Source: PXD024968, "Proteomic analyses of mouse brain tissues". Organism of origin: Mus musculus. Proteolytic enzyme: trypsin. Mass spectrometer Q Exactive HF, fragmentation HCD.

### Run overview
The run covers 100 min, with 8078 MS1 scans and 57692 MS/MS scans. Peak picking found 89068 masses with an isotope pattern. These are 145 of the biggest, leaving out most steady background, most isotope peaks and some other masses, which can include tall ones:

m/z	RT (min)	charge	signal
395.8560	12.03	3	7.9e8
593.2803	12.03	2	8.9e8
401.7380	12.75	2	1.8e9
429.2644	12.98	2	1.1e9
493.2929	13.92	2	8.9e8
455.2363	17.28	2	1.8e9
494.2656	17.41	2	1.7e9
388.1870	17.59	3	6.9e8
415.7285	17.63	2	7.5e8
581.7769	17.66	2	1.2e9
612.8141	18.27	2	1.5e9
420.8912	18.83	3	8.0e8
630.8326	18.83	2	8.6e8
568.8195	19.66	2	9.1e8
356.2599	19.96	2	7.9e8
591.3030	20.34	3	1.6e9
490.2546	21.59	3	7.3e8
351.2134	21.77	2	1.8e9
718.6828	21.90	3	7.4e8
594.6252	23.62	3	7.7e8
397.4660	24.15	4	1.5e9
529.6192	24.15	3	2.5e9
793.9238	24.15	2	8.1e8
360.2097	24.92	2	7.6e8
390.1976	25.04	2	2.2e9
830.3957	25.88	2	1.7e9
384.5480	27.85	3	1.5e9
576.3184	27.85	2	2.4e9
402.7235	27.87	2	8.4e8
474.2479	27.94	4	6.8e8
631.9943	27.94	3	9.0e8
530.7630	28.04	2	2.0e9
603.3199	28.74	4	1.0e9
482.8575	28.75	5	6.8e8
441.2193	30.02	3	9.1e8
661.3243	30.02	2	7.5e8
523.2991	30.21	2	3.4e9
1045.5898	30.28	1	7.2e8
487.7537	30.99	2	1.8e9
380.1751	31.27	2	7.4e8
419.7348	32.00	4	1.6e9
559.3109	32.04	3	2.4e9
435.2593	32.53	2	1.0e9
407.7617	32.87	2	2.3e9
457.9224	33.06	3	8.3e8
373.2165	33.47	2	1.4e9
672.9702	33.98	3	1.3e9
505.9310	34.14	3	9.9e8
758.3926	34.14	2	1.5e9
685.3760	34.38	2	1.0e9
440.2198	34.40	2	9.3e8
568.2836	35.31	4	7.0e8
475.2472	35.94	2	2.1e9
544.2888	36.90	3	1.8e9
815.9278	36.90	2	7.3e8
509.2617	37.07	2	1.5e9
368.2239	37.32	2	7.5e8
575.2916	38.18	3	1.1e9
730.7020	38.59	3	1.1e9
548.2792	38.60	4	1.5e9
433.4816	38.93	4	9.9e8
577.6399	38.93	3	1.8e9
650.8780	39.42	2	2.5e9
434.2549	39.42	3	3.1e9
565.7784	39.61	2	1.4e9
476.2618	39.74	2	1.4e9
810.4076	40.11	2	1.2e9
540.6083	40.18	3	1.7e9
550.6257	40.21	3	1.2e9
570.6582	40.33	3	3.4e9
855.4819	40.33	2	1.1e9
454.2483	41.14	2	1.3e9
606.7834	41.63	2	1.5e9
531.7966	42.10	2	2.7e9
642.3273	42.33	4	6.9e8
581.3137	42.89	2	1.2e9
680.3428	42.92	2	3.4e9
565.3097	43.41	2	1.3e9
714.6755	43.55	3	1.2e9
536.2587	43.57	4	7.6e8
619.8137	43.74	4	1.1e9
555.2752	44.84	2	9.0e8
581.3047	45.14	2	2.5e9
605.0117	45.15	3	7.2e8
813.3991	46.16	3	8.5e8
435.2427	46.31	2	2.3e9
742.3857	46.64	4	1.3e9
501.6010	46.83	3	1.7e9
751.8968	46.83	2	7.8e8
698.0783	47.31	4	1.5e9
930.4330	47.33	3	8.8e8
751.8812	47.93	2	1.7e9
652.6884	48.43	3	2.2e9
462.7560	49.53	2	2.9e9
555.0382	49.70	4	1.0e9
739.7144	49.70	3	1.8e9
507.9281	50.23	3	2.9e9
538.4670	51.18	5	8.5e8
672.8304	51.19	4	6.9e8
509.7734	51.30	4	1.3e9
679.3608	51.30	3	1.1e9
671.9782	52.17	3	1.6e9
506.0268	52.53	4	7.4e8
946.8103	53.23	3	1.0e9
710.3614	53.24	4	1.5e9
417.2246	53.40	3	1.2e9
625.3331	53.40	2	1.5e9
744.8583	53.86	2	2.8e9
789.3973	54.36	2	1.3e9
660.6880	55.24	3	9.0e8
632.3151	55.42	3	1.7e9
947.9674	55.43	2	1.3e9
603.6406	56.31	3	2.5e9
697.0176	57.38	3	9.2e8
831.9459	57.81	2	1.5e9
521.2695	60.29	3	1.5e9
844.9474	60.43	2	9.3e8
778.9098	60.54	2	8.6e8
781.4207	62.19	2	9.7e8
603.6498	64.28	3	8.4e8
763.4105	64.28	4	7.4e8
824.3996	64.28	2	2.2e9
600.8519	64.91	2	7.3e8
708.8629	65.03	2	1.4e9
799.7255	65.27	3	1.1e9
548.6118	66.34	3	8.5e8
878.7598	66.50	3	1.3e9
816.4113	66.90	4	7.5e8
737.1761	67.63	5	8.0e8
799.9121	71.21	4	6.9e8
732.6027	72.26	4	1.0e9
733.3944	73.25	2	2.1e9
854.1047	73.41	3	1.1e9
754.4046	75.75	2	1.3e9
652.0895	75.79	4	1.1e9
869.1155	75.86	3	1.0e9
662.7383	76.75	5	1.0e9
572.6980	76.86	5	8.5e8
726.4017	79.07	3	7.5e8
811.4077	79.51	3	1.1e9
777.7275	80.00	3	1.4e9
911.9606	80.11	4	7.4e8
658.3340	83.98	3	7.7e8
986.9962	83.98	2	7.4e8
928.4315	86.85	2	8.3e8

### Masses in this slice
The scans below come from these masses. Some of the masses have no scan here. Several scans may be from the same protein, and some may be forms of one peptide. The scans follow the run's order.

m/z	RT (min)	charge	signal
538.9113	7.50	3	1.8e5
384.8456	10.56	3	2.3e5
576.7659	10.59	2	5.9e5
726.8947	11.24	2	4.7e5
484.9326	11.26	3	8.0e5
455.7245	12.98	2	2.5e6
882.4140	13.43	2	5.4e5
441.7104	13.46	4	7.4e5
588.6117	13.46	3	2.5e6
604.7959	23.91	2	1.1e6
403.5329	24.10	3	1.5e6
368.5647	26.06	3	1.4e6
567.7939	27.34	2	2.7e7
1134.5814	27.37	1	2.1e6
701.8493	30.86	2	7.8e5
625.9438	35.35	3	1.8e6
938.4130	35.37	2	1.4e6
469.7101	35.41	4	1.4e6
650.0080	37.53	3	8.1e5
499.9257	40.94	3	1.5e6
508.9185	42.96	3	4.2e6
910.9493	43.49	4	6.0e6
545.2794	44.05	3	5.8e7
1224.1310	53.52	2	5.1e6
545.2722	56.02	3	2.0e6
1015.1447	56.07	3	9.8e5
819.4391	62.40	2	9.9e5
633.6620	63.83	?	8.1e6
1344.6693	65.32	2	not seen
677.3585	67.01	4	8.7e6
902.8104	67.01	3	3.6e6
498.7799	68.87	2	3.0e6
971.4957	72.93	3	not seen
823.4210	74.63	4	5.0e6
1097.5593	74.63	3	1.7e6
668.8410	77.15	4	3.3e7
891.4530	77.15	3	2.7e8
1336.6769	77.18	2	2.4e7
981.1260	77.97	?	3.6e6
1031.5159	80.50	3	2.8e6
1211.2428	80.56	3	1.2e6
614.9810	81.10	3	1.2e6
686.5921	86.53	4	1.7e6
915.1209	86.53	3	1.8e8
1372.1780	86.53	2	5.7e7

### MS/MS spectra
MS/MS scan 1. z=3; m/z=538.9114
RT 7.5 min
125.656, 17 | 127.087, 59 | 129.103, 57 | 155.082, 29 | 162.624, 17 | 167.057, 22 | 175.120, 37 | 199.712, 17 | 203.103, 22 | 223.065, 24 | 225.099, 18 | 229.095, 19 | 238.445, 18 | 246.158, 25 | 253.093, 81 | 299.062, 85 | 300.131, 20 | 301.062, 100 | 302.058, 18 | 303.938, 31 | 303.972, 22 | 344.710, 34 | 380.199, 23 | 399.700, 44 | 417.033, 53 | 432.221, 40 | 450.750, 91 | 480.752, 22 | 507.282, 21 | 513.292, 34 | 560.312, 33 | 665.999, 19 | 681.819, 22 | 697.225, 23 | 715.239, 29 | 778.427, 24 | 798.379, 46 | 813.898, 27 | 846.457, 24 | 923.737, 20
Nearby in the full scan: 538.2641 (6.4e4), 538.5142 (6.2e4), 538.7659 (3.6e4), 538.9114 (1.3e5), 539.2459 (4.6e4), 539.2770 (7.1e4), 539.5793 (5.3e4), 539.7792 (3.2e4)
Fragment ions:
175.120,y1
225.099,a2
246.158,y2
253.093,b2
344.710,y6^2+
432.221,y4
450.750,y8^2+
560.312,y5
681.819,y12^2+
697.225,b6-H2O
715.239,b6
Best hit: DHSMEDPDKKGEAR (confidence 99%)
Protein: (E3-independent) E2 ubiquitin-conjugating enzyme UBE2O (Ube2o, Q6ZPJ3)

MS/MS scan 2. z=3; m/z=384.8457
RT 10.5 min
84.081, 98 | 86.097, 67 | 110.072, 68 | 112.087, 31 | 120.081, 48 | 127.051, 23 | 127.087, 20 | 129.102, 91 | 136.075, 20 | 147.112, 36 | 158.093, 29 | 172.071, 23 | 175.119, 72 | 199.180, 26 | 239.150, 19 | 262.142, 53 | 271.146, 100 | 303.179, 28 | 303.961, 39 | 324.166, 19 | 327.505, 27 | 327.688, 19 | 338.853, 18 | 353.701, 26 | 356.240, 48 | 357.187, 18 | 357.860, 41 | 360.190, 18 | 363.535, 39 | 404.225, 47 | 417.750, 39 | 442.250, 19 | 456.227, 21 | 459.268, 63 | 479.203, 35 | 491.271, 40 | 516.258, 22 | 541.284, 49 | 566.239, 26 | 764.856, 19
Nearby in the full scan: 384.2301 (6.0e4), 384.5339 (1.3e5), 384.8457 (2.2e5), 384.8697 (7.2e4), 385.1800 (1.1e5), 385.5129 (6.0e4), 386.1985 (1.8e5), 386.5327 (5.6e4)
Fragment ions:
112.087,immonium R-NH3
120.081,b2-NH3^2+
158.093,y1-NH3
175.119,y1
239.150,b2-NH3
479.203,y4
516.258,b4
566.239,y5
Best hit: VRMEASGC[+57.0215]SR (confidence 90%)
Protein: Obscurin (Obscn, A2AAJ9)

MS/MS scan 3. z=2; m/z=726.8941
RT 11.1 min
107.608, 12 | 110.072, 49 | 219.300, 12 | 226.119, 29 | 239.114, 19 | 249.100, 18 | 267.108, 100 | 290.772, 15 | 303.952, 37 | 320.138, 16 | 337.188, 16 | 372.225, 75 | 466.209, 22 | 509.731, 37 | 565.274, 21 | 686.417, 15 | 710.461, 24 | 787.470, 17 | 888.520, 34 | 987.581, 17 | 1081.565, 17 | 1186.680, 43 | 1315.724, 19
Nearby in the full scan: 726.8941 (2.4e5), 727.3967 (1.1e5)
Fragment ions:
110.072,immonium H
226.119,PQ internal
239.114,a2
249.100,b2-H2O
267.108,b2
320.138,b3-H2O
372.225,y3
466.209,b4
565.274,b5
686.417,y6
787.470,y7
888.520,y8
987.581,y9
1081.565,b10
1186.680,y11
1315.724,y12
Best hit: HEAQVTTSVKPQK (confidence 99%)
Protein: Obscurin (Obscn, A2AAJ9)

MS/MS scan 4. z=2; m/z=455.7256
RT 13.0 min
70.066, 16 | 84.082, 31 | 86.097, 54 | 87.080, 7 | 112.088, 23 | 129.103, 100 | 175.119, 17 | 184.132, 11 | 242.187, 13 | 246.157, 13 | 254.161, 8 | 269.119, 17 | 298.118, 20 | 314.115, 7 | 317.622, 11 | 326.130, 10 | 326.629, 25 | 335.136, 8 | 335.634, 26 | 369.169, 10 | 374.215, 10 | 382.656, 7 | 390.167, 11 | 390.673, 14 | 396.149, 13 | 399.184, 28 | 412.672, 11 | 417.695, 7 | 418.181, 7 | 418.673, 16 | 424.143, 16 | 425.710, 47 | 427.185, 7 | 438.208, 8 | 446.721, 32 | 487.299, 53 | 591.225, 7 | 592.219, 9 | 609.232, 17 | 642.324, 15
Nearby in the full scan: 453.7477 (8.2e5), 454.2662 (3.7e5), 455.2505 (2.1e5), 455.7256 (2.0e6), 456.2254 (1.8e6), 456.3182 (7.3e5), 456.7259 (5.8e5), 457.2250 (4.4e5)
Fragment ions:
84.082,immonium K-NH3
86.097,immonium L/I
112.088,immonium R-NH3
175.119,y1
246.157,y2
269.119,b4^2+
374.215,y4
446.721,parent-H2O^2+
487.299,y5
Best hit: KEQIGAAR and a calcium ion in place of two protons (+37.947 Da), position not fixed by the fragments (confidence 90%)
Protein: Rho GTPase-activating protein 26 (Arhgap26, Q6ZQ82)

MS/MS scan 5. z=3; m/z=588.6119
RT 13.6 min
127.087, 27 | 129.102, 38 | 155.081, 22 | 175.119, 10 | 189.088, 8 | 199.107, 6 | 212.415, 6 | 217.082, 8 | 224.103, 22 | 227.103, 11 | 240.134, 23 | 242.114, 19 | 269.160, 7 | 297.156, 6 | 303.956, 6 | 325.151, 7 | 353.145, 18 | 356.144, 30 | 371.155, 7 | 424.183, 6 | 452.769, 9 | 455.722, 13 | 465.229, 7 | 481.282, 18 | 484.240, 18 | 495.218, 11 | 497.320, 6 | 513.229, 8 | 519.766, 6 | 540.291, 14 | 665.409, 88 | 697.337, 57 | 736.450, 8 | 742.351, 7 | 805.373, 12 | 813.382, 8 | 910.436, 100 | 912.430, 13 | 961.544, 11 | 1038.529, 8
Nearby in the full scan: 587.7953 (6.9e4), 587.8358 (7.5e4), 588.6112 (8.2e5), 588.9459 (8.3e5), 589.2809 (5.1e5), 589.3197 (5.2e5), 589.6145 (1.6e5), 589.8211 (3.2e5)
Fragment ions:
127.087,a2
155.081,b2
175.119,y1
189.088,SE-CO internal
199.107,EP-CO internal
217.082,SE internal
224.103,b3-H2O
227.103,EP internal
242.114,b3
353.145,b4-H2O
356.144,EPE internal
371.155,b4
455.722,y8^2+
484.240,PEEK internal
519.766,y9^2+
540.291,y4
697.337,y12^2+
742.351,y6
805.373,y14^2+
813.382,y7
910.436,y8
1038.529,y9
Best hit: GPSEPEEKPASDVHER (confidence 99%)
Protein: Obscurin (Obscn, A2AAJ9)

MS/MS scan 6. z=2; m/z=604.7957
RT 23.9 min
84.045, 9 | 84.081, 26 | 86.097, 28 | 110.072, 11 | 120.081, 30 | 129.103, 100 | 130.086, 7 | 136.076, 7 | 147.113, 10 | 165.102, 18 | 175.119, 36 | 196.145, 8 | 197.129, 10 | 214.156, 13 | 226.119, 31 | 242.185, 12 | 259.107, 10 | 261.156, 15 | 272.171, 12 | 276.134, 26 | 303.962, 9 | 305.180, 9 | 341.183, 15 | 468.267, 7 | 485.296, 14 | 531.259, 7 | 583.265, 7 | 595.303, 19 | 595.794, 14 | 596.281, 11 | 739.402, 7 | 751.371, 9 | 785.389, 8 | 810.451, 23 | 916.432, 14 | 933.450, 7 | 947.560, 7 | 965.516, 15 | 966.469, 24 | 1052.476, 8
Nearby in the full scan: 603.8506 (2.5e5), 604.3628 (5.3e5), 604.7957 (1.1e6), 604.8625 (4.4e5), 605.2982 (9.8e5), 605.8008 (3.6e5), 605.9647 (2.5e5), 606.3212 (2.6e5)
Fragment ions:
84.045,immonium E-H2O
120.081,immonium F
175.119,y1
259.107,b2-NH3
276.134,b2
468.267,y4-NH3
485.296,y4
531.259,y9^2+
595.794,parent-H2O^2+
596.281,parent-NH3^2+
785.389,y7-NH3
916.432,y8-NH3
933.450,y8
Best hit: FQMTSEGPRR (confidence 90%)
Protein: Obscurin (Obscn, A2AAJ9)

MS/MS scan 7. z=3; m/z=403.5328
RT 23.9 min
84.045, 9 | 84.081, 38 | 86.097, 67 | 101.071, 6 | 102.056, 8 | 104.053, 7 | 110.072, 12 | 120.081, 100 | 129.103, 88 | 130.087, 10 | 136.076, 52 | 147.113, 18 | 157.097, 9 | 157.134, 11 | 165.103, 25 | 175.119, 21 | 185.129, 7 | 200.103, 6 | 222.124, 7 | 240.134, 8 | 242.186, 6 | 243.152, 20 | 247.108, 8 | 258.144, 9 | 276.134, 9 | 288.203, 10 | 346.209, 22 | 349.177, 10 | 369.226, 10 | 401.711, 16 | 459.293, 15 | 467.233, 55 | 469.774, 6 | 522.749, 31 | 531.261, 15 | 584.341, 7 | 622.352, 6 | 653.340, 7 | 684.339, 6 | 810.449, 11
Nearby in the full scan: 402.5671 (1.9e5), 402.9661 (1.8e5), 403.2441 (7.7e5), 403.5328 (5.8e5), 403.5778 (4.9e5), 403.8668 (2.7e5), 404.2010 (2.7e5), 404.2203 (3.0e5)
Same neutral mass as scan 6, at another charge and at about the same time. The peaks in common include scan 6's b2, y1 and y9^2+.
Fragment ions:
84.045,immonium E-H2O
101.071,immonium Q
102.056,immonium E
104.053,immonium M
120.081,immonium F
175.119,y1
243.152,y4^2+
276.134,b2
401.711,y7^2+
467.233,y8^2+
522.749,y9-NH3^2+
531.261,y9^2+
684.339,y6-NH3
Best hit: FQMTSEGPRR (confidence 99%)
Protein: Obscurin (Obscn, A2AAJ9)
Looks chimeric with: IKEAAAYIAQK (3+), giving y1 147.113, b2 242.186, y3 346.209, y4 459.293, b6 584.341, y5 622.352

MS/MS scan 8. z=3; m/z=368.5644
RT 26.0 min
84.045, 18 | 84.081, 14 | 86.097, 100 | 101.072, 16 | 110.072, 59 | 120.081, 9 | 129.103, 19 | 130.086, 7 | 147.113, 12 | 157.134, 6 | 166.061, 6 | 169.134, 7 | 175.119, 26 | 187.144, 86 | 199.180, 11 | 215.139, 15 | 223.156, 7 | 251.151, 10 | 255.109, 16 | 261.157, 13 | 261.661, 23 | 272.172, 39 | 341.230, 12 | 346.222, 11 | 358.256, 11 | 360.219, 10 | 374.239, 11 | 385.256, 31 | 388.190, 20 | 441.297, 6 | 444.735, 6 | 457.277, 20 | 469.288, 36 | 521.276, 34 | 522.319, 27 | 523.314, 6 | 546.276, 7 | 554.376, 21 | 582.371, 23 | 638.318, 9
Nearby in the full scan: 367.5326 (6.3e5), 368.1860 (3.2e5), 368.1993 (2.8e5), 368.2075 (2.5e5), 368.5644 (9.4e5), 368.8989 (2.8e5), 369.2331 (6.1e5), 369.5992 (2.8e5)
Fragment ions:
84.045,immonium Q-NH3
86.097,immonium L/I
101.072,immonium Q
110.072,immonium H
175.119,y1
223.156,IH-CO internal
251.151,IH internal
261.661,y4^2+
272.172,y2
341.230,b3
360.219,b6^2+
385.256,y3
441.297,a4
469.288,b4
522.319,y4
554.376,a5
582.371,b5
Best hit: RLAQIHIPR (confidence 99%)
Protein: Alpha-1-antitrypsin 1-5 (Serpina1e, Q00898)

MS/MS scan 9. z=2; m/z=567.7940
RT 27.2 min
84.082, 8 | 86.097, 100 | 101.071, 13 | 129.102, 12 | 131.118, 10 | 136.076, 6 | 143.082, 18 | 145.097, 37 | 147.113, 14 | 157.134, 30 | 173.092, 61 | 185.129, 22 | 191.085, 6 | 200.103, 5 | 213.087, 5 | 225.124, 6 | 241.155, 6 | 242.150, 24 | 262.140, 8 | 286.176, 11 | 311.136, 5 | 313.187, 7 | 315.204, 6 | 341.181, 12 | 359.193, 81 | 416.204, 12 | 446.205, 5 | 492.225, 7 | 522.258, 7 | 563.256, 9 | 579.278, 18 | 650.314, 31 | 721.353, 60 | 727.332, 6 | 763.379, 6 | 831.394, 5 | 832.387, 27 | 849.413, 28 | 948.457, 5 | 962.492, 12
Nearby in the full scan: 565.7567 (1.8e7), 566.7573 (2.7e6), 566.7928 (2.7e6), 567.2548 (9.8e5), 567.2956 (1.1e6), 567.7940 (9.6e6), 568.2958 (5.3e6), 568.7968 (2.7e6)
Fragment ions:
84.082,immonium K-NH3
86.097,immonium L/I
101.071,immonium Q
129.102,y1-H2O
136.076,immonium Y
143.082,AA internal
145.097,a2
147.113,y1
157.134,AI-CO internal
173.092,b2
185.129,AI internal
200.103,QA internal
213.087,PD internal
242.150,IQ internal
262.140,y2
286.176,b3
313.187,AIQ internal
341.181,y3-H2O
359.193,y3
416.204,y8-H2O^2+
522.258,y4
579.278,y5
650.314,y6
721.353,y7
831.394,y8-H2O
832.387,y8-NH3
849.413,y8
962.492,y9
Best hit: TAIQAAGYPDK (confidence 99%)
Protein: Beta-enolase (Eno3, P21550)

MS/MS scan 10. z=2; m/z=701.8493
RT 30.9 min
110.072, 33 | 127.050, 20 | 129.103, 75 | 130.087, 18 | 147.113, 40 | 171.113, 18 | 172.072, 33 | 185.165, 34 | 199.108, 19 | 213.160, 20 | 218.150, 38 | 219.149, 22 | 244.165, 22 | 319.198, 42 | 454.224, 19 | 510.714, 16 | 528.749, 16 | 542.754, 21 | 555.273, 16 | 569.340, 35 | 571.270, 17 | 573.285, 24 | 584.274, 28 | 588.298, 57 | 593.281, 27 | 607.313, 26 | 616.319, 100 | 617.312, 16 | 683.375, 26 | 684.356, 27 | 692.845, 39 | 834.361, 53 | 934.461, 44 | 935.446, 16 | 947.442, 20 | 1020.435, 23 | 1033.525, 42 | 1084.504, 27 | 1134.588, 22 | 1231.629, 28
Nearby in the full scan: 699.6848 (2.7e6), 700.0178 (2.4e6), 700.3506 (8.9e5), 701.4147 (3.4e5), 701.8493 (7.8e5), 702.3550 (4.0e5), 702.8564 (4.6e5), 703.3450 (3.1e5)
Fragment ions:
110.072,immonium H
129.103,y1-H2O
130.087,y1-NH3
147.113,y1
171.113,PT-CO internal
172.072,b2
199.108,PT internal
218.150,y2
319.198,y3
542.754,b10^2+
569.340,y5
584.274,b11-H2O^2+
593.281,b11^2+
607.313,y11-H2O^2+
616.319,y11^2+
692.845,parent-H2O^2+
834.361,b8
934.461,y8
947.442,b9
1033.525,y9
1084.504,b10
1231.629,y11
Best hit: GNPTVEVDLHTAK + a sodium ion in place of a proton (+21.982 Da) (site open) (confidence 90%)
Protein: Beta-enolase (Eno3, P21550)

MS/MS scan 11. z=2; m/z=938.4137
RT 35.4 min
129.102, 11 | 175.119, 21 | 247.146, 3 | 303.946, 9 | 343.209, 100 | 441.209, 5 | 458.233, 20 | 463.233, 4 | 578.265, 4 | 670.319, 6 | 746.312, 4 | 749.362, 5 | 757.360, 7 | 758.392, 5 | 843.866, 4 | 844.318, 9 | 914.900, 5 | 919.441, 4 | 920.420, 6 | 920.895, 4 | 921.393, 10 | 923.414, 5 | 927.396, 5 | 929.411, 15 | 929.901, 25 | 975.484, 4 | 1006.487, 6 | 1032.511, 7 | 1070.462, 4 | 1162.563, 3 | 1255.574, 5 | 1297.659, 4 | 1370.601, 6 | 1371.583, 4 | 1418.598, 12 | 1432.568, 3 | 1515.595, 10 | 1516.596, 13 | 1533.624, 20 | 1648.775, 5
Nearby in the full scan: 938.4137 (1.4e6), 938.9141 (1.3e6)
Fragment ions:
175.119,y1
343.209,y3
441.209,y4-NH3
458.233,y4
463.233,b4
578.265,b5
670.319,y6
757.360,y7
843.866,y14-H2O^2+
844.318,b7
929.411,parent-H2O^2+
929.901,parent-NH3^2+
1032.511,y9
1418.598,b12
1515.595,b13-H2O
1516.596,b13-NH3
1533.624,b13
Best hit: NGKYDLDFKSPDDPAR with a calcium ion in place of two protons (+37.947 Da) (unlocalised) (confidence 90%)
Protein: Beta-enolase (Eno3, P21550)

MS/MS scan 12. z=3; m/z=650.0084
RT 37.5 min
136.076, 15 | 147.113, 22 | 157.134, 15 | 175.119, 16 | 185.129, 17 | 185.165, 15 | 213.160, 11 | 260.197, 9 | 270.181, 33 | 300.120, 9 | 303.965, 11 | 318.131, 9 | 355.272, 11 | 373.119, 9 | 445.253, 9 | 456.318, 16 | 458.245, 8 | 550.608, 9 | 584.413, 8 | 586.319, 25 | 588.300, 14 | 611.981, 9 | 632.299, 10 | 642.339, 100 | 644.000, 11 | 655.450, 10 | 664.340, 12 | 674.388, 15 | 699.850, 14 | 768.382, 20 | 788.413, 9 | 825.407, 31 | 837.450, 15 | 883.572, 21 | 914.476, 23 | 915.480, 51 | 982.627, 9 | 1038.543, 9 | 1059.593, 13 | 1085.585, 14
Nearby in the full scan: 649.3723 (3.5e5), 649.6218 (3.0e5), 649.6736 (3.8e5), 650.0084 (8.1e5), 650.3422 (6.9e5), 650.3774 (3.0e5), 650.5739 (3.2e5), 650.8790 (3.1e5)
Fragment ions:
157.134,a2
175.119,y1
185.129,b2
445.253,y4
550.608,y14^3+
588.300,y15^3+
611.981,y16^3+
642.339,y11^2+
644.000,parent-NH3^3+
664.340,b6
699.850,y12^2+
768.382,y13^2+
825.407,y14^2+
Best hit: LAINHDPLERVDEAQAR at M+1 (confidence 90%)
Protein: Myopalladin (Mypn, Q5DTJ9)

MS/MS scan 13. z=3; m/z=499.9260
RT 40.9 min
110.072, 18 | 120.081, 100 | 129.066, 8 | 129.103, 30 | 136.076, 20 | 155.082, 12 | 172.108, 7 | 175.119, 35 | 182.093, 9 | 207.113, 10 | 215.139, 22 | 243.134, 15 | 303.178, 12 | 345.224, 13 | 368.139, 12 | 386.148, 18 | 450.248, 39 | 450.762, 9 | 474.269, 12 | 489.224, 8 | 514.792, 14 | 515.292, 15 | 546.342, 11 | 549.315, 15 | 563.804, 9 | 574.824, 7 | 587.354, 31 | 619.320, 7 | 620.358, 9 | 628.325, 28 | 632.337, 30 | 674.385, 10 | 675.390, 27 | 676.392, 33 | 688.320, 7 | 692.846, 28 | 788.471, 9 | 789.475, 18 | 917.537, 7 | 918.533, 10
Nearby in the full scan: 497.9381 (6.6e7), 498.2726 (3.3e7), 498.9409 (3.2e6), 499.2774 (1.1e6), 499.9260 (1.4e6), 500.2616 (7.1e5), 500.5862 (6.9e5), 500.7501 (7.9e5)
Fragment ions:
120.081,immonium F
129.066,AG internal
175.119,y1
215.139,a2
243.134,b2
303.178,y3
450.248,y4
549.315,y5
563.804,y11^2+
619.320,y12-H2O^2+
620.358,y6
628.325,y12^2+
692.846,y13^2+
Best hit: IEEALGDKAVFAGR with a sodium ion in place of a proton (+21.982 Da); the site is not settled (confidence 90%)
Protein: Beta-enolase (Eno3, P21550)

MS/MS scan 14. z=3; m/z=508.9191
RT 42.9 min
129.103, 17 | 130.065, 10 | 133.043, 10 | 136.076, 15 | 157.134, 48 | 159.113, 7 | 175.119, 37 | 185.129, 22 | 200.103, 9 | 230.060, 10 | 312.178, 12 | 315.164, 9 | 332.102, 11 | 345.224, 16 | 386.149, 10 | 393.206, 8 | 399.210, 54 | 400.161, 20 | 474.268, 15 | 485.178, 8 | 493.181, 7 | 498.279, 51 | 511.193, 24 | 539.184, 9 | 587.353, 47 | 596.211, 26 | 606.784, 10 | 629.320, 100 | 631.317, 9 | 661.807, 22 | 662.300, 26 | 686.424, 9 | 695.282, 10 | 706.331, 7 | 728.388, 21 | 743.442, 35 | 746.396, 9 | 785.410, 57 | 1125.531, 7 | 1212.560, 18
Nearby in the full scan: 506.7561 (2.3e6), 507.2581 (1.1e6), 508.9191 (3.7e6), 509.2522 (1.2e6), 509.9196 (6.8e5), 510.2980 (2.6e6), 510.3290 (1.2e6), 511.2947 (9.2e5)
Fragment ions:
157.134,a2
175.119,y1
185.129,b2
200.103,AQ internal
312.178,y2
315.164,y5^2+
393.206,y7^2+
399.210,y3
498.279,y4
606.784,y11^2+
629.320,y5
661.807,y12-H2O^2+
662.300,y12-NH3^2+
706.331,y13^2+
728.388,y6
785.410,y7
1125.531,y10
1212.560,y11
Best hit: LAQSN[-17.0265]GWGVMVSHR (confidence 70%)
Protein: Beta-enolase (Eno3, P21550) (or a close relative), if the peptide is right

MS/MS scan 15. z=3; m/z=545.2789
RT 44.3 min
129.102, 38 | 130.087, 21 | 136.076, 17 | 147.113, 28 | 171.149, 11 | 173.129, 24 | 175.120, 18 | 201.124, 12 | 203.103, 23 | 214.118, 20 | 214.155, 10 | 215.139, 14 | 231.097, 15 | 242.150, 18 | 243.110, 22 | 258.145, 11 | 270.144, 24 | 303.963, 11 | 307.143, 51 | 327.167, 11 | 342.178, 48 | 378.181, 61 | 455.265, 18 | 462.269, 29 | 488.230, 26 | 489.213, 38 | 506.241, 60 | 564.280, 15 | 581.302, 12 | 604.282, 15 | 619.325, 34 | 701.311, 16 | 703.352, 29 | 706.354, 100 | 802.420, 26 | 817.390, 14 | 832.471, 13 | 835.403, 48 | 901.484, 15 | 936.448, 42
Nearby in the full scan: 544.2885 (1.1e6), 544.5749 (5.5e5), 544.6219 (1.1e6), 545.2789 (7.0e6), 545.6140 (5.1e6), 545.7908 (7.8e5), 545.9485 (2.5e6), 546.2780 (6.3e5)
Fragment ions:
129.102,y1-H2O
130.087,y1-NH3
147.113,y1
173.129,VT-CO internal
201.124,VT internal
203.103,TE-CO internal
214.118,b2
214.155,QI-CO internal
231.097,TE internal
242.150,QI internal
243.110,NQ internal
258.145,IGS internal
307.143,y2
342.178,b3
378.181,y3
455.265,b4
488.230,y4-H2O
489.213,y4-NH3
506.241,y4
581.302,b6-H2O
619.325,y5
706.354,y6
817.390,y7-H2O
835.403,y7
936.448,y8
Best hit: VNQIGSVTESLQAC[+57.0215]K (confidence 50%); alternatively VNQIGSVTESIQAC[+57.0215]K (confidence 50%)
The sequence fits with Ile and with Leu.
Protein: Beta-enolase (Eno3, P21550) (or a close relative)

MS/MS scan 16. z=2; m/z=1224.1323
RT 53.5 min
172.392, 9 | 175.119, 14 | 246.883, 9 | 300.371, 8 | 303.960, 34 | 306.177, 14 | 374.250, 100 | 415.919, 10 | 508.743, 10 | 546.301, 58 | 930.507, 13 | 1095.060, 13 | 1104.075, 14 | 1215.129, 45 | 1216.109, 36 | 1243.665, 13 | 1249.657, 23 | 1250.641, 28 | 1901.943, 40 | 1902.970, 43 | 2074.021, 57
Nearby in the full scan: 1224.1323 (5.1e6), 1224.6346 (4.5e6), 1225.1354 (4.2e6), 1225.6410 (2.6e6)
Fragment ions:
175.119,y1
374.250,y3
546.301,y5
930.507,y8
1095.060,y21-NH3^2+
1215.129,parent-H2O^2+
1243.665,y11
1901.943,b19
2074.021,b21
Best hit: AAVPSGASTGIYEALELRDGDKAR (confidence 60%)
Protein: Beta-enolase (Eno3, P21550), if the peptide is right

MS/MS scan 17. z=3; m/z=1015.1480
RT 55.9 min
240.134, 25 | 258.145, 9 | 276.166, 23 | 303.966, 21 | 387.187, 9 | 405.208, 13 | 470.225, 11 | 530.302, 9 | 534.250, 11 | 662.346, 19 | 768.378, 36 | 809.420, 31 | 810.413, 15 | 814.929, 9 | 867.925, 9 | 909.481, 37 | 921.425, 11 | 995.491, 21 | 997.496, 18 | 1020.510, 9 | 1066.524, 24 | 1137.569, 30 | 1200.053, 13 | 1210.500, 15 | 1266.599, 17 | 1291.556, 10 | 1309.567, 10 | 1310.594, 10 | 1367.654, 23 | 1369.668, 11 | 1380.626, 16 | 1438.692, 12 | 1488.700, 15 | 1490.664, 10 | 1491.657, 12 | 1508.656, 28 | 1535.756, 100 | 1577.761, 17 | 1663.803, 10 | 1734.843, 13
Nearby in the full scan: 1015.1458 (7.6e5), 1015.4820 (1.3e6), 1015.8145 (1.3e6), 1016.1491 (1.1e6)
Fragment ions:
240.134,b2-H2O
258.145,b2
276.166,y2
387.187,b3
405.208,y3
470.225,PATEA internal
534.250,y4
662.346,y5
768.378,y13^2+
809.420,y6
867.925,y15^2+
921.425,b8
995.491,y7
1066.524,y8
1137.569,y9
1210.500,b10
1266.599,y10
1291.556,b11-H2O
1309.567,b11
1367.654,y11
1438.692,y12
1490.664,b13-H2O
1491.657,b13-H2O isotope
1508.656,b13
1535.756,y13
1663.803,y14
1734.843,y15
Best hit: EKESATFQC[+57.0215]EVAQPATEAAWFKEETR (confidence 99%)
Protein: Obscurin (Obscn, A2AAJ9)

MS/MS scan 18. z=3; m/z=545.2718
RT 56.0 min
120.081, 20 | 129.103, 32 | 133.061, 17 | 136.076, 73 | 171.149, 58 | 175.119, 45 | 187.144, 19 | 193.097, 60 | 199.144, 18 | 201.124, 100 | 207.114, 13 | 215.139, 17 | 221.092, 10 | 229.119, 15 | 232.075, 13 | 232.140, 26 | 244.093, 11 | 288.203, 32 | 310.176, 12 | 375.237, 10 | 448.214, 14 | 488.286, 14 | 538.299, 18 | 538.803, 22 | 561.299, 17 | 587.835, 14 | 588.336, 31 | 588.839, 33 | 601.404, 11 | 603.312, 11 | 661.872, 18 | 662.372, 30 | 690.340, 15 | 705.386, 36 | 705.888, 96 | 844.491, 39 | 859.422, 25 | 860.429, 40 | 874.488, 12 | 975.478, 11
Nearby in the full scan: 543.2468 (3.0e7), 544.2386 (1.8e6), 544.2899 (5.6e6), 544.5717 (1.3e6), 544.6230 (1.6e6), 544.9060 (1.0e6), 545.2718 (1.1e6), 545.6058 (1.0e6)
Fragment ions:
175.119,y1
232.075,b2
232.140,y2
448.214,y4
561.299,y5
690.340,y6
975.478,y9
Best hit: AC[+57.0215]WLKDGIELTDGR (confidence 90%)
Protein: Obscurin (Obscn, A2AAJ9)

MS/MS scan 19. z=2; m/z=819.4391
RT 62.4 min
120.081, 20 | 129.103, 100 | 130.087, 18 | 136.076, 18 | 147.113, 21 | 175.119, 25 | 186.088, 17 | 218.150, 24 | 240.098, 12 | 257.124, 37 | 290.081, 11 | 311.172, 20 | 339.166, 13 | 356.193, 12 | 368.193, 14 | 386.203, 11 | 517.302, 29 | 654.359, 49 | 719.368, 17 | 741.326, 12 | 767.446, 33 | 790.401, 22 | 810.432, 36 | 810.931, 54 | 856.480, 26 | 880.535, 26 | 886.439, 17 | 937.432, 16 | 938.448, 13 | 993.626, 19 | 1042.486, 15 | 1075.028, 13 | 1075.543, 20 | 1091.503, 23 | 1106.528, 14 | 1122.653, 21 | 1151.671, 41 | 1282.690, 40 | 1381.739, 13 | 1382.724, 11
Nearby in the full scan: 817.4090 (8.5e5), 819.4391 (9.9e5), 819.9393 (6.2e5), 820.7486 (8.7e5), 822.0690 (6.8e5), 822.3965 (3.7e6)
Fragment ions:
129.103,y1-H2O
130.087,y1-NH3
147.113,y1
186.088,b2
218.150,y2
240.098,b3-NH3
257.124,b3
290.081,C[+57.0215]E internal
339.166,b4-NH3
356.193,b4
517.302,y5
654.359,y6
741.326,b7-NH3
767.446,y7
810.432,parent-H2O^2+
810.931,parent-NH3^2+
880.535,y8
993.626,y9
1122.653,y10
1282.690,y11
1381.739,y12
Best hit: QGAVC[+57.0215]ELLIHGLEAK (confidence 99%)
Protein: Obscurin (Obscn, A2AAJ9)

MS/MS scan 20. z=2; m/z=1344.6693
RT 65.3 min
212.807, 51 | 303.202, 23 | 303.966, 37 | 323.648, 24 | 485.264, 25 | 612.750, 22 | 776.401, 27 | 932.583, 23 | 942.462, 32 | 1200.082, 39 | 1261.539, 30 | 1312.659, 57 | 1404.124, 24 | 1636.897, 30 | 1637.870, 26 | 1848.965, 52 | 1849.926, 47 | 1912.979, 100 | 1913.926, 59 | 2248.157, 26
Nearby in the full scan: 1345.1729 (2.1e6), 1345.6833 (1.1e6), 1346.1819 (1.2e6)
Fragment ions:
485.264,b5
776.401,b8
942.462,y8
1261.539,y11
1312.659,parent-CH4SO^2+
1912.979,y17
Best hit: TAIQAAGYPDKVVIGM[+15.9949]DVAASEFYR (confidence 60%)
Protein: Beta-enolase (Eno3, P21550), if the peptide is right

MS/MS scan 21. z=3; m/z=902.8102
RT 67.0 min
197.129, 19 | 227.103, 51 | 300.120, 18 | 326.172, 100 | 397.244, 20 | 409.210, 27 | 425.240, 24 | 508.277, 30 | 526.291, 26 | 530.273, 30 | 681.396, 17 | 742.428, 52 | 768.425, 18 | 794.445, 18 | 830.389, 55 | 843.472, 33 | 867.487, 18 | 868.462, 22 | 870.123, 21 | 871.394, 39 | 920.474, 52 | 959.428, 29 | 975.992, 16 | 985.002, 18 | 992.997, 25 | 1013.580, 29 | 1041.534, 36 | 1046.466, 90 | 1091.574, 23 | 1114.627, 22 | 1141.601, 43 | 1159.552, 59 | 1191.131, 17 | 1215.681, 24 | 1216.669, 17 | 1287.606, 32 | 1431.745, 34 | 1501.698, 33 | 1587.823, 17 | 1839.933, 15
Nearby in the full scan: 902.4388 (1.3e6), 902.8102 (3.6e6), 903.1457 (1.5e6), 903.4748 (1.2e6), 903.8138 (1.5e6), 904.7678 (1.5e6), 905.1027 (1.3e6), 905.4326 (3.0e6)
Fragment ions:
197.129,b2
227.103,PE internal
326.172,b3
397.244,a4
425.240,b4
508.277,b5-H2O
526.291,b5
530.273,y4
681.396,PLKDVQ internal
830.389,y7
867.487,b8
920.474,y16^2+
959.428,y8
975.992,y17-H2O^2+
985.002,y17^2+
1041.534,y18^2+
1046.466,y9
1141.601,y20^2+
1159.552,y10
1191.131,y21^2+
1287.606,y11
1501.698,y13
1839.933,y16
Best hit: VPEVTVLEPLKDVQLSEGQDAHFR (confidence 99%)
Protein: Obscurin (Obscn, A2AAJ9)
Looks chimeric with: STEEC[+57.0215]LSYFGVSETTGLTPDQVKR (3+), giving y7 843.472, y9 1013.580, y10 1114.627, y13 1431.745

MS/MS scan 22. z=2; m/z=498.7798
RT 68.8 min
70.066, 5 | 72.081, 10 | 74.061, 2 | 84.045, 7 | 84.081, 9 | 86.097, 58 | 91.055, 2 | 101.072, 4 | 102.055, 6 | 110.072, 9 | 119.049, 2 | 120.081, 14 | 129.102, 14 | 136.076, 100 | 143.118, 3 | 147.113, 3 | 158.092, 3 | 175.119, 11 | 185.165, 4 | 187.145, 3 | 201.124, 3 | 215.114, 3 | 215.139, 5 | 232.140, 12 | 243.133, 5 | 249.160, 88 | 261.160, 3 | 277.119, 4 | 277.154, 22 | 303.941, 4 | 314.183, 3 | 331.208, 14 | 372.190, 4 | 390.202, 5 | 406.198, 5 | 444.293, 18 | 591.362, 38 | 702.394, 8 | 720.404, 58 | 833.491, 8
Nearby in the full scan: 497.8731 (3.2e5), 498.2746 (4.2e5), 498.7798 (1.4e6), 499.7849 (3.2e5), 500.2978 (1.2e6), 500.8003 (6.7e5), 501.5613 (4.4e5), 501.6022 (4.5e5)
Fragment ions:
72.081,immonium V
84.045,immonium E-H2O
86.097,immonium L/I
102.055,immonium E
120.081,immonium F
136.076,immonium Y
158.092,y1-NH3
175.119,y1
215.114,y2-NH3
215.139,LE-CO internal
232.140,y2
243.133,LE internal
249.160,a2
261.160,FL internal
277.119,EF internal
277.154,b2
314.183,y3-NH3
331.208,y3
372.190,LEF-H2O internal
390.202,LEF internal
406.198,b3
444.293,y4
591.362,y5
702.394,y6-H2O
720.404,y6
833.491,y7
Best hit: YLEFLVGR (confidence 99%)
Protein: Obscurin (Obscn, A2AAJ9)

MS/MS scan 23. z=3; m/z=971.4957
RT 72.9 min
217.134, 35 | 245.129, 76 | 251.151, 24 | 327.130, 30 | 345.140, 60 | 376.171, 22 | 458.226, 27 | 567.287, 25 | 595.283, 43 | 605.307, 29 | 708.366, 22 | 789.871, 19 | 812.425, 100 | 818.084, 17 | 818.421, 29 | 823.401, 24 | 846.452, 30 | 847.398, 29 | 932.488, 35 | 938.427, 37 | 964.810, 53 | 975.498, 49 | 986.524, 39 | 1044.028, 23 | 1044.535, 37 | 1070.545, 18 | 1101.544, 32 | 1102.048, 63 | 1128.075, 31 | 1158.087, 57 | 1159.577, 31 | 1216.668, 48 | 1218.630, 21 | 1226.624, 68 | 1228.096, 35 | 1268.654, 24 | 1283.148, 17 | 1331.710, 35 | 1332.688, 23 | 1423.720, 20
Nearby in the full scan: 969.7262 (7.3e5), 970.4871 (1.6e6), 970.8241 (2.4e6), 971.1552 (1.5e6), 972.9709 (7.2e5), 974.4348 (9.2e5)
Fragment ions: none made
Best hit: unknown
Part of the spectrum fits: DTQLHLDDALRGQDDLKEQLAMVER (3+), giving b3 345.140, b4 458.226, b5 595.283, y5 605.307, b6 708.366, y7 846.452, b8 938.427, y8 975.498, y10 1216.668

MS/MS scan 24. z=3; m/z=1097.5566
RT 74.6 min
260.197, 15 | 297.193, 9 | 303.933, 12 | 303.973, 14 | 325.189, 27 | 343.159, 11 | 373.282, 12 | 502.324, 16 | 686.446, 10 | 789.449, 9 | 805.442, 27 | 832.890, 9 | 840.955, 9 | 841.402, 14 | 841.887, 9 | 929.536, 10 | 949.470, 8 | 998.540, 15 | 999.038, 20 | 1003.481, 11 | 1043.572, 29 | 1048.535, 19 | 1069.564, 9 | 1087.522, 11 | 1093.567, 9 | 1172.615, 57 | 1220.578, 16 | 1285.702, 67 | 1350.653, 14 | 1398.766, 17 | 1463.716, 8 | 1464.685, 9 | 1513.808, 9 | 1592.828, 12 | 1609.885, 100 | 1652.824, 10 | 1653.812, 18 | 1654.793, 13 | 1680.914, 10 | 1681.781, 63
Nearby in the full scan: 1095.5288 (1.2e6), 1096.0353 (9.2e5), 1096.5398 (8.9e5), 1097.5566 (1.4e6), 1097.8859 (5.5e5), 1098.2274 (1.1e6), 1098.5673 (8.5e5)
Fragment ions:
260.197,y2
325.189,PNI internal
373.282,y3
502.324,y4
686.446,y6
805.442,y14^2+
832.890,b17-NH3^2+
840.955,y15^2+
841.402,b17^2+
929.536,y8
949.470,b9
1003.481,b20^2+
1043.572,y9
1048.535,b10
1093.567,y20^2+
1172.615,y10
1220.578,b12
1285.702,y11
1398.766,y12
1592.828,y14-NH3
1609.885,y14
1680.914,y15
1681.781,b17
Best hit: AKYGKDATNVGDEGGFAPNILENNEALELLK (confidence 99%)
Protein: Beta-enolase (Eno3, P21550)

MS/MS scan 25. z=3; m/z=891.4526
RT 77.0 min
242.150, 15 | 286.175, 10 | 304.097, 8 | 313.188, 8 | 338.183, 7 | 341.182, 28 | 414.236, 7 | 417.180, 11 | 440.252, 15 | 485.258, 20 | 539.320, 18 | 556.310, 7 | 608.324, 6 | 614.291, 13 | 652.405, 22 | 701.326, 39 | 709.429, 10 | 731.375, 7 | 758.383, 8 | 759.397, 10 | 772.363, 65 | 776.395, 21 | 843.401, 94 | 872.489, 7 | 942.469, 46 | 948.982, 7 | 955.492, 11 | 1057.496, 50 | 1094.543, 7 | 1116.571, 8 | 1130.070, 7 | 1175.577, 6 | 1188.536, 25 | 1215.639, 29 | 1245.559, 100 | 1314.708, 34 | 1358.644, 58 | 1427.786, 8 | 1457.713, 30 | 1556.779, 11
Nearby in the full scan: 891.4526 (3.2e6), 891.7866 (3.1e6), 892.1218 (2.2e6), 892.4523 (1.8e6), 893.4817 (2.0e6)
Fragment ions:
242.150,IQ internal
286.175,b3
304.097,GMD internal
313.188,AIQ internal
338.183,y2
341.182,PDK internal
414.236,b4
417.180,IGMD internal
440.252,PDKV internal
539.320,PDKVV internal
556.310,b6
608.324,b12^2+
614.291,y4
652.405,PDKVVI internal
701.326,y5
758.383,b8-H2O
772.363,y6
776.395,b8
843.401,y7
942.469,y8
948.982,y17^2+
1057.496,y9
1094.543,b22^2+
1116.571,b11
1130.070,y21^2+
1188.536,y10
1215.639,b12
1245.559,y11
1314.708,b13
1358.644,y12
1427.786,b14
1457.713,y13
1556.779,y14
Best hit: TAIQAAGYPDKVVIGMDVAASEFYR (confidence 99%)
Protein: Beta-enolase (Eno3, P21550)

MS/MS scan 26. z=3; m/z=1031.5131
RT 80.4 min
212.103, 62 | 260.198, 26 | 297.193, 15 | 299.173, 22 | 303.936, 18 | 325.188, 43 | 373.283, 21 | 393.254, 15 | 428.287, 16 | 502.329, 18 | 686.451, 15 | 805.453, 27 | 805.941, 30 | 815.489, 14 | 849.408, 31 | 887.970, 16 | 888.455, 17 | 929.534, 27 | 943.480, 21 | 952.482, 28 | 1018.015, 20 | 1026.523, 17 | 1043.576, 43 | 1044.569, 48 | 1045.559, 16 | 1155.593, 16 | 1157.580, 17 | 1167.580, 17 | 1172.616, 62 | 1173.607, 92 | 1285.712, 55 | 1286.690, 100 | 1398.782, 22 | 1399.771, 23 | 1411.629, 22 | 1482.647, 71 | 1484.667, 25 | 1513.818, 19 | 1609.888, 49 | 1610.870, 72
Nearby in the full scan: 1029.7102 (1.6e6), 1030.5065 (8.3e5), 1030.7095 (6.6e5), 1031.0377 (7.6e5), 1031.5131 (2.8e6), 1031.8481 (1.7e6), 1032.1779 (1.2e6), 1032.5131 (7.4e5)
Against scan 24, this peptide measures about 198.13 Da lighter. Shared peaks include scan 24's y2, y3, y4, y6 and y8.
Fragment ions:
212.103,PN internal
260.198,y2
325.188,PNI internal
373.283,y3
502.329,y4
686.451,y6
805.941,y14^2+
815.489,y7
849.408,b8
929.534,y8
1044.569,y9
1155.593,y10-H2O
1173.607,y10
1286.690,y11
1399.771,y12
1411.629,b14
1482.647,b15
1513.818,y13
1610.870,y14
Best hit: YGKDATNVGDEGGFAPNILEN[+0.9840]NEALELLK (confidence 60%); alternatively YGKDATNVGDEGGFAPN[+0.9840]ILENNEALELLK (confidence 15%); alternatively YGKDATNVGDEGGFAPNILENNEALELLK at M+1 (confidence 15%)
Protein: Beta-enolase (Eno3, P21550)

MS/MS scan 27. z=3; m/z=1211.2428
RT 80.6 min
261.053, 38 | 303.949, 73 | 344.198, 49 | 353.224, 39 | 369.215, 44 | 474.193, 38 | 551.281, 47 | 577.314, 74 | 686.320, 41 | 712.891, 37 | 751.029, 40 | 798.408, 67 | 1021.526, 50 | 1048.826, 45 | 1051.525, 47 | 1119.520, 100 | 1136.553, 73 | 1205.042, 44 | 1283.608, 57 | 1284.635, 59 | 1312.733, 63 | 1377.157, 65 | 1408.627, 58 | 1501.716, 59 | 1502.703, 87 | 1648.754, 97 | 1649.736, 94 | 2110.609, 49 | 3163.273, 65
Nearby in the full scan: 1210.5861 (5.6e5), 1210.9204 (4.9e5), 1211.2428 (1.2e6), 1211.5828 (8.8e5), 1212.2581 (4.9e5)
Fragment ions:
1119.520,y10-NH3
1136.553,y10
1283.608,y11
Best hit: EMSRSVDVTN[+0.9840]TTFLLM[+15.9949]AASIYFHDQNPDAALR at M+1 (confidence 40%); alternatively EMSRSVDVTNTTFLLM[+15.9949]AASIYFHDQNPDAALR at M+2 (confidence 15%); alternatively EM[+15.9949]SRSVDVTNTTFLLMAASIYFHDQNPDAALR at M+2 (confidence 10%)
Protein: Coatomer subunit epsilon (Cope, O89079), if the peptide is right

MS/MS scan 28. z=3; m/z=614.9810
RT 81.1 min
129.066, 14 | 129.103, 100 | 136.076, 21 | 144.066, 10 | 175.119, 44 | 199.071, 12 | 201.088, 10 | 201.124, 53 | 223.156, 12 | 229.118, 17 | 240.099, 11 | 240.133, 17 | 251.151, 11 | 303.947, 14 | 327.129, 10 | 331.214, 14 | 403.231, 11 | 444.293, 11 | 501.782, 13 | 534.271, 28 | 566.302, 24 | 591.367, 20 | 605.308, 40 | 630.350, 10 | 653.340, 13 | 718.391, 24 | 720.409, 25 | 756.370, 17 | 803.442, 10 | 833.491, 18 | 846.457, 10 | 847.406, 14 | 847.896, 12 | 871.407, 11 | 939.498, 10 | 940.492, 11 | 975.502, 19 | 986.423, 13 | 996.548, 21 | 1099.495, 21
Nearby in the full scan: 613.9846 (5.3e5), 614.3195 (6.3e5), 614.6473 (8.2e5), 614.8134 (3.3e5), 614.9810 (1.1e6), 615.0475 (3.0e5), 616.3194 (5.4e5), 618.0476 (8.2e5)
Relative to scan 22, this peptide measures about 846.38 Da heavier. Recurring here: scan 22's y1, y3, y4, y5, y6 and y7.
Fragment ions:
136.076,immonium Y
175.119,y1
331.214,y3
444.293,y4
591.367,y5
720.409,y6
833.491,y7
847.406,b7
996.548,y8
Best hit: NQEAFEKYLEFLVGR (confidence 90%)
Protein: Obscurin (Obscn, A2AAJ9)

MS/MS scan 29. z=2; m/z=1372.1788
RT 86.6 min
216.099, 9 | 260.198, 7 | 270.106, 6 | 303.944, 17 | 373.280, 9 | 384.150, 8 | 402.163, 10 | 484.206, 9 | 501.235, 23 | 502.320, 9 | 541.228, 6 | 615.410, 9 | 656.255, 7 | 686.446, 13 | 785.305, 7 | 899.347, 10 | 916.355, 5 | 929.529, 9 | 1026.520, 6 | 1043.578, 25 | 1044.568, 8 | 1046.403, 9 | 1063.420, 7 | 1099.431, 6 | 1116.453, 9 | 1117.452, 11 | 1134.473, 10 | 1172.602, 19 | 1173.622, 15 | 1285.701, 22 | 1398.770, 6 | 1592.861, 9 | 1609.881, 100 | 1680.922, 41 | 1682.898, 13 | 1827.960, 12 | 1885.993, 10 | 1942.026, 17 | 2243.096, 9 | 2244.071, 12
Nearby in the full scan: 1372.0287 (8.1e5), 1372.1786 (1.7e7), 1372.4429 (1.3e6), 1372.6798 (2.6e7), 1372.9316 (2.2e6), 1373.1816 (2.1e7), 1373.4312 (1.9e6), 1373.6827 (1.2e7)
Compared with scan 24, this peptide measures about 547.30 Da lighter. Recurring here: that scan's y6, y8, y9, y10, y11, y12, y14 and y15. Shifted by that mass: scan 24's b9 to 402.163 (b4 here), b10 to 501.235 (b5 here), b17 to 1134.473 (b12 here).
Fragment ions:
216.099,TN internal
260.198,y2
270.106,b3-H2O
373.280,y3
384.150,b4-H2O
402.163,b4
484.206,b5-NH3
501.235,b5
502.320,y4
541.228,b6-NH3
615.410,y5
656.255,b7-NH3
686.446,y6
785.305,b8-NH3
899.347,b10-NH3
916.355,b10
929.529,y8
1043.578,y9
1046.403,b11-NH3
1063.420,b11
1116.453,b12-H2O
1117.452,b12-NH3
1134.473,b12
1172.602,y10
1285.701,y11
1398.770,y12
1592.861,y14-NH3
1609.881,y14
1680.922,y15
1827.960,y16
1942.026,y18
2243.096,y21
Best hit: DATNVGDEGGFAPNILENNEALELLK (confidence 99%)
Protein: Beta-enolase (Eno3, P21550)

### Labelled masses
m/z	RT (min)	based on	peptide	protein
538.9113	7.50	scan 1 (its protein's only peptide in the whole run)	DHSMEDPDKKGEAR	Ube2o (rests on one peptide)
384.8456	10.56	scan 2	VRMEASGC[+57.0215]SR	Obscn
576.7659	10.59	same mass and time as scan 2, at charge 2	VRMEASGC[+57.0215]SR	Obscn
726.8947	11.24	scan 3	HEAQVTTSVKPQK	Obscn
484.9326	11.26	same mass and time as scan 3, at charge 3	HEAQVTTSVKPQK	Obscn
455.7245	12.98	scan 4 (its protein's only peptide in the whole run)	KEQIGAAR with a calcium ion in place of two protons (+37.947 Da) (unlocalised)	Arhgap26 (rests on one peptide)
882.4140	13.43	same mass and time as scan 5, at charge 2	GPSEPEEKPASDVHER	Obscn
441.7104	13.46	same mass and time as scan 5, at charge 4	GPSEPEEKPASDVHER	Obscn
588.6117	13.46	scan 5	GPSEPEEKPASDVHER	Obscn
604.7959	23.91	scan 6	FQMTSEGPRR	Obscn
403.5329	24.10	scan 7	FQMTSEGPRR	Obscn
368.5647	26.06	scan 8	RLAQIHIPR	Serpina1e
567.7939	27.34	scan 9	TAIQAAGYPDK	Eno3
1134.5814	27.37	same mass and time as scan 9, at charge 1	TAIQAAGYPDK	Eno3
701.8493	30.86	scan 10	GNPTVEVDLHTAK + a sodium ion in place of a proton (+21.982 Da) (site open)	Eno3
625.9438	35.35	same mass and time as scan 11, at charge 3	NGKYDLDFKSPDDPAR plus a calcium ion in place of two protons (+37.947 Da), site not determined	Eno3
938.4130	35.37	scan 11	NGKYDLDFKSPDDPAR with a calcium ion in place of two protons (+37.947 Da) (unlocalised)	Eno3
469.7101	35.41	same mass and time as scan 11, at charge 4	NGKYDLDFKSPDDPAR with a calcium ion in place of two protons (+37.947 Da); the site is not settled	Eno3
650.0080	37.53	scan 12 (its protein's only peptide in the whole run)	LAINHDPLERVDEAQAR at M+1	Mypn (rests on one peptide)
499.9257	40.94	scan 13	IEEALGDKAVFAGR and a sodium ion in place of a proton (+21.982 Da), position not fixed by the fragments	Eno3
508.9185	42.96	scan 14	LAQSN[-17.0265]GWGVMVSHR (uncertain)	Eno3 (or a close relative), if the peptide is right
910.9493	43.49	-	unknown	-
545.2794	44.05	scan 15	VNQIGSVTESLQAC[+57.0215]K (I or L uncertain)	Eno3 (or a close relative)
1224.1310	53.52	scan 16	AAVPSGASTGIYEALELRDGDKAR (uncertain)	Eno3, if the peptide is right
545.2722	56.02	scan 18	AC[+57.0215]WLKDGIELTDGR	Obscn
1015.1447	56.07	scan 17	EKESATFQC[+57.0215]EVAQPATEAAWFKEETR	Obscn
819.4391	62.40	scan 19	QGAVC[+57.0215]ELLIHGLEAK	Obscn
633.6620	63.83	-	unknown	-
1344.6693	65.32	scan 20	TAIQAAGYPDKVVIGM[+15.9949]DVAASEFYR (uncertain)	Eno3, if the peptide is right
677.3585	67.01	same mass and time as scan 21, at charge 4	VPEVTVLEPLKDVQLSEGQDAHFR	Obscn
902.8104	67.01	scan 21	VPEVTVLEPLKDVQLSEGQDAHFR	Obscn
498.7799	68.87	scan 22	YLEFLVGR	Obscn
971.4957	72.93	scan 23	unknown	-
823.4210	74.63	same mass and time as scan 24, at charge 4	AKYGKDATNVGDEGGFAPNILENNEALELLK	Eno3
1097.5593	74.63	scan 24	AKYGKDATNVGDEGGFAPNILENNEALELLK	Eno3
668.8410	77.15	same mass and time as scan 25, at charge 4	TAIQAAGYPDKVVIGMDVAASEFYR	Eno3
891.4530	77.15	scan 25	TAIQAAGYPDKVVIGMDVAASEFYR	Eno3
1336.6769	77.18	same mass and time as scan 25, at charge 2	TAIQAAGYPDKVVIGMDVAASEFYR	Eno3
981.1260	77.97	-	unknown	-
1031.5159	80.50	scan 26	YGKDATNVGDEGGFAPNILEN[+0.9840]NEALELLK (modification uncertain)	Eno3
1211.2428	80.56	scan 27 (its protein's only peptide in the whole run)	EMSRSVDVTN[+0.9840]TTFLLM[+15.9949]AASIYFHDQNPDAALR at M+1 (only a guess)	Cope, if the peptide is right (rests on one peptide)
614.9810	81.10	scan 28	NQEAFEKYLEFLVGR	Obscn
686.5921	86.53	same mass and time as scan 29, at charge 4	DATNVGDEGGFAPNILENNEALELLK	Eno3
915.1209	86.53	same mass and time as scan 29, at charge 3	DATNVGDEGGFAPNILENNEALELLK	Eno3
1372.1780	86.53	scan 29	DATNVGDEGGFAPNILENNEALELLK	Eno3

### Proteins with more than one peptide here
- Scans 2, 3, 5, 6, 7, 17, 18, 19, 21, 22 and 28: 10 peptides of Obscurin (Obscn, A2AAJ9). These scans cover residues 344-369, 909-918, 2287-2296, 5065-5079, 5193-5216, 5784-5796, 5878-5891, 6301-6316 and 6723-6737 of its 8886 residues.
- Scans 9, 10, 11, 13, 15, 24, 25, 26 and 29: 9 peptides of Beta-enolase (Eno3, P21550). These scans cover residues 16-28, 198-269, 344-358 and 413-426 of its 434 residues. 1 of the peptides could also come from a close relative. Scans 14, 16 and 20 may belong here too.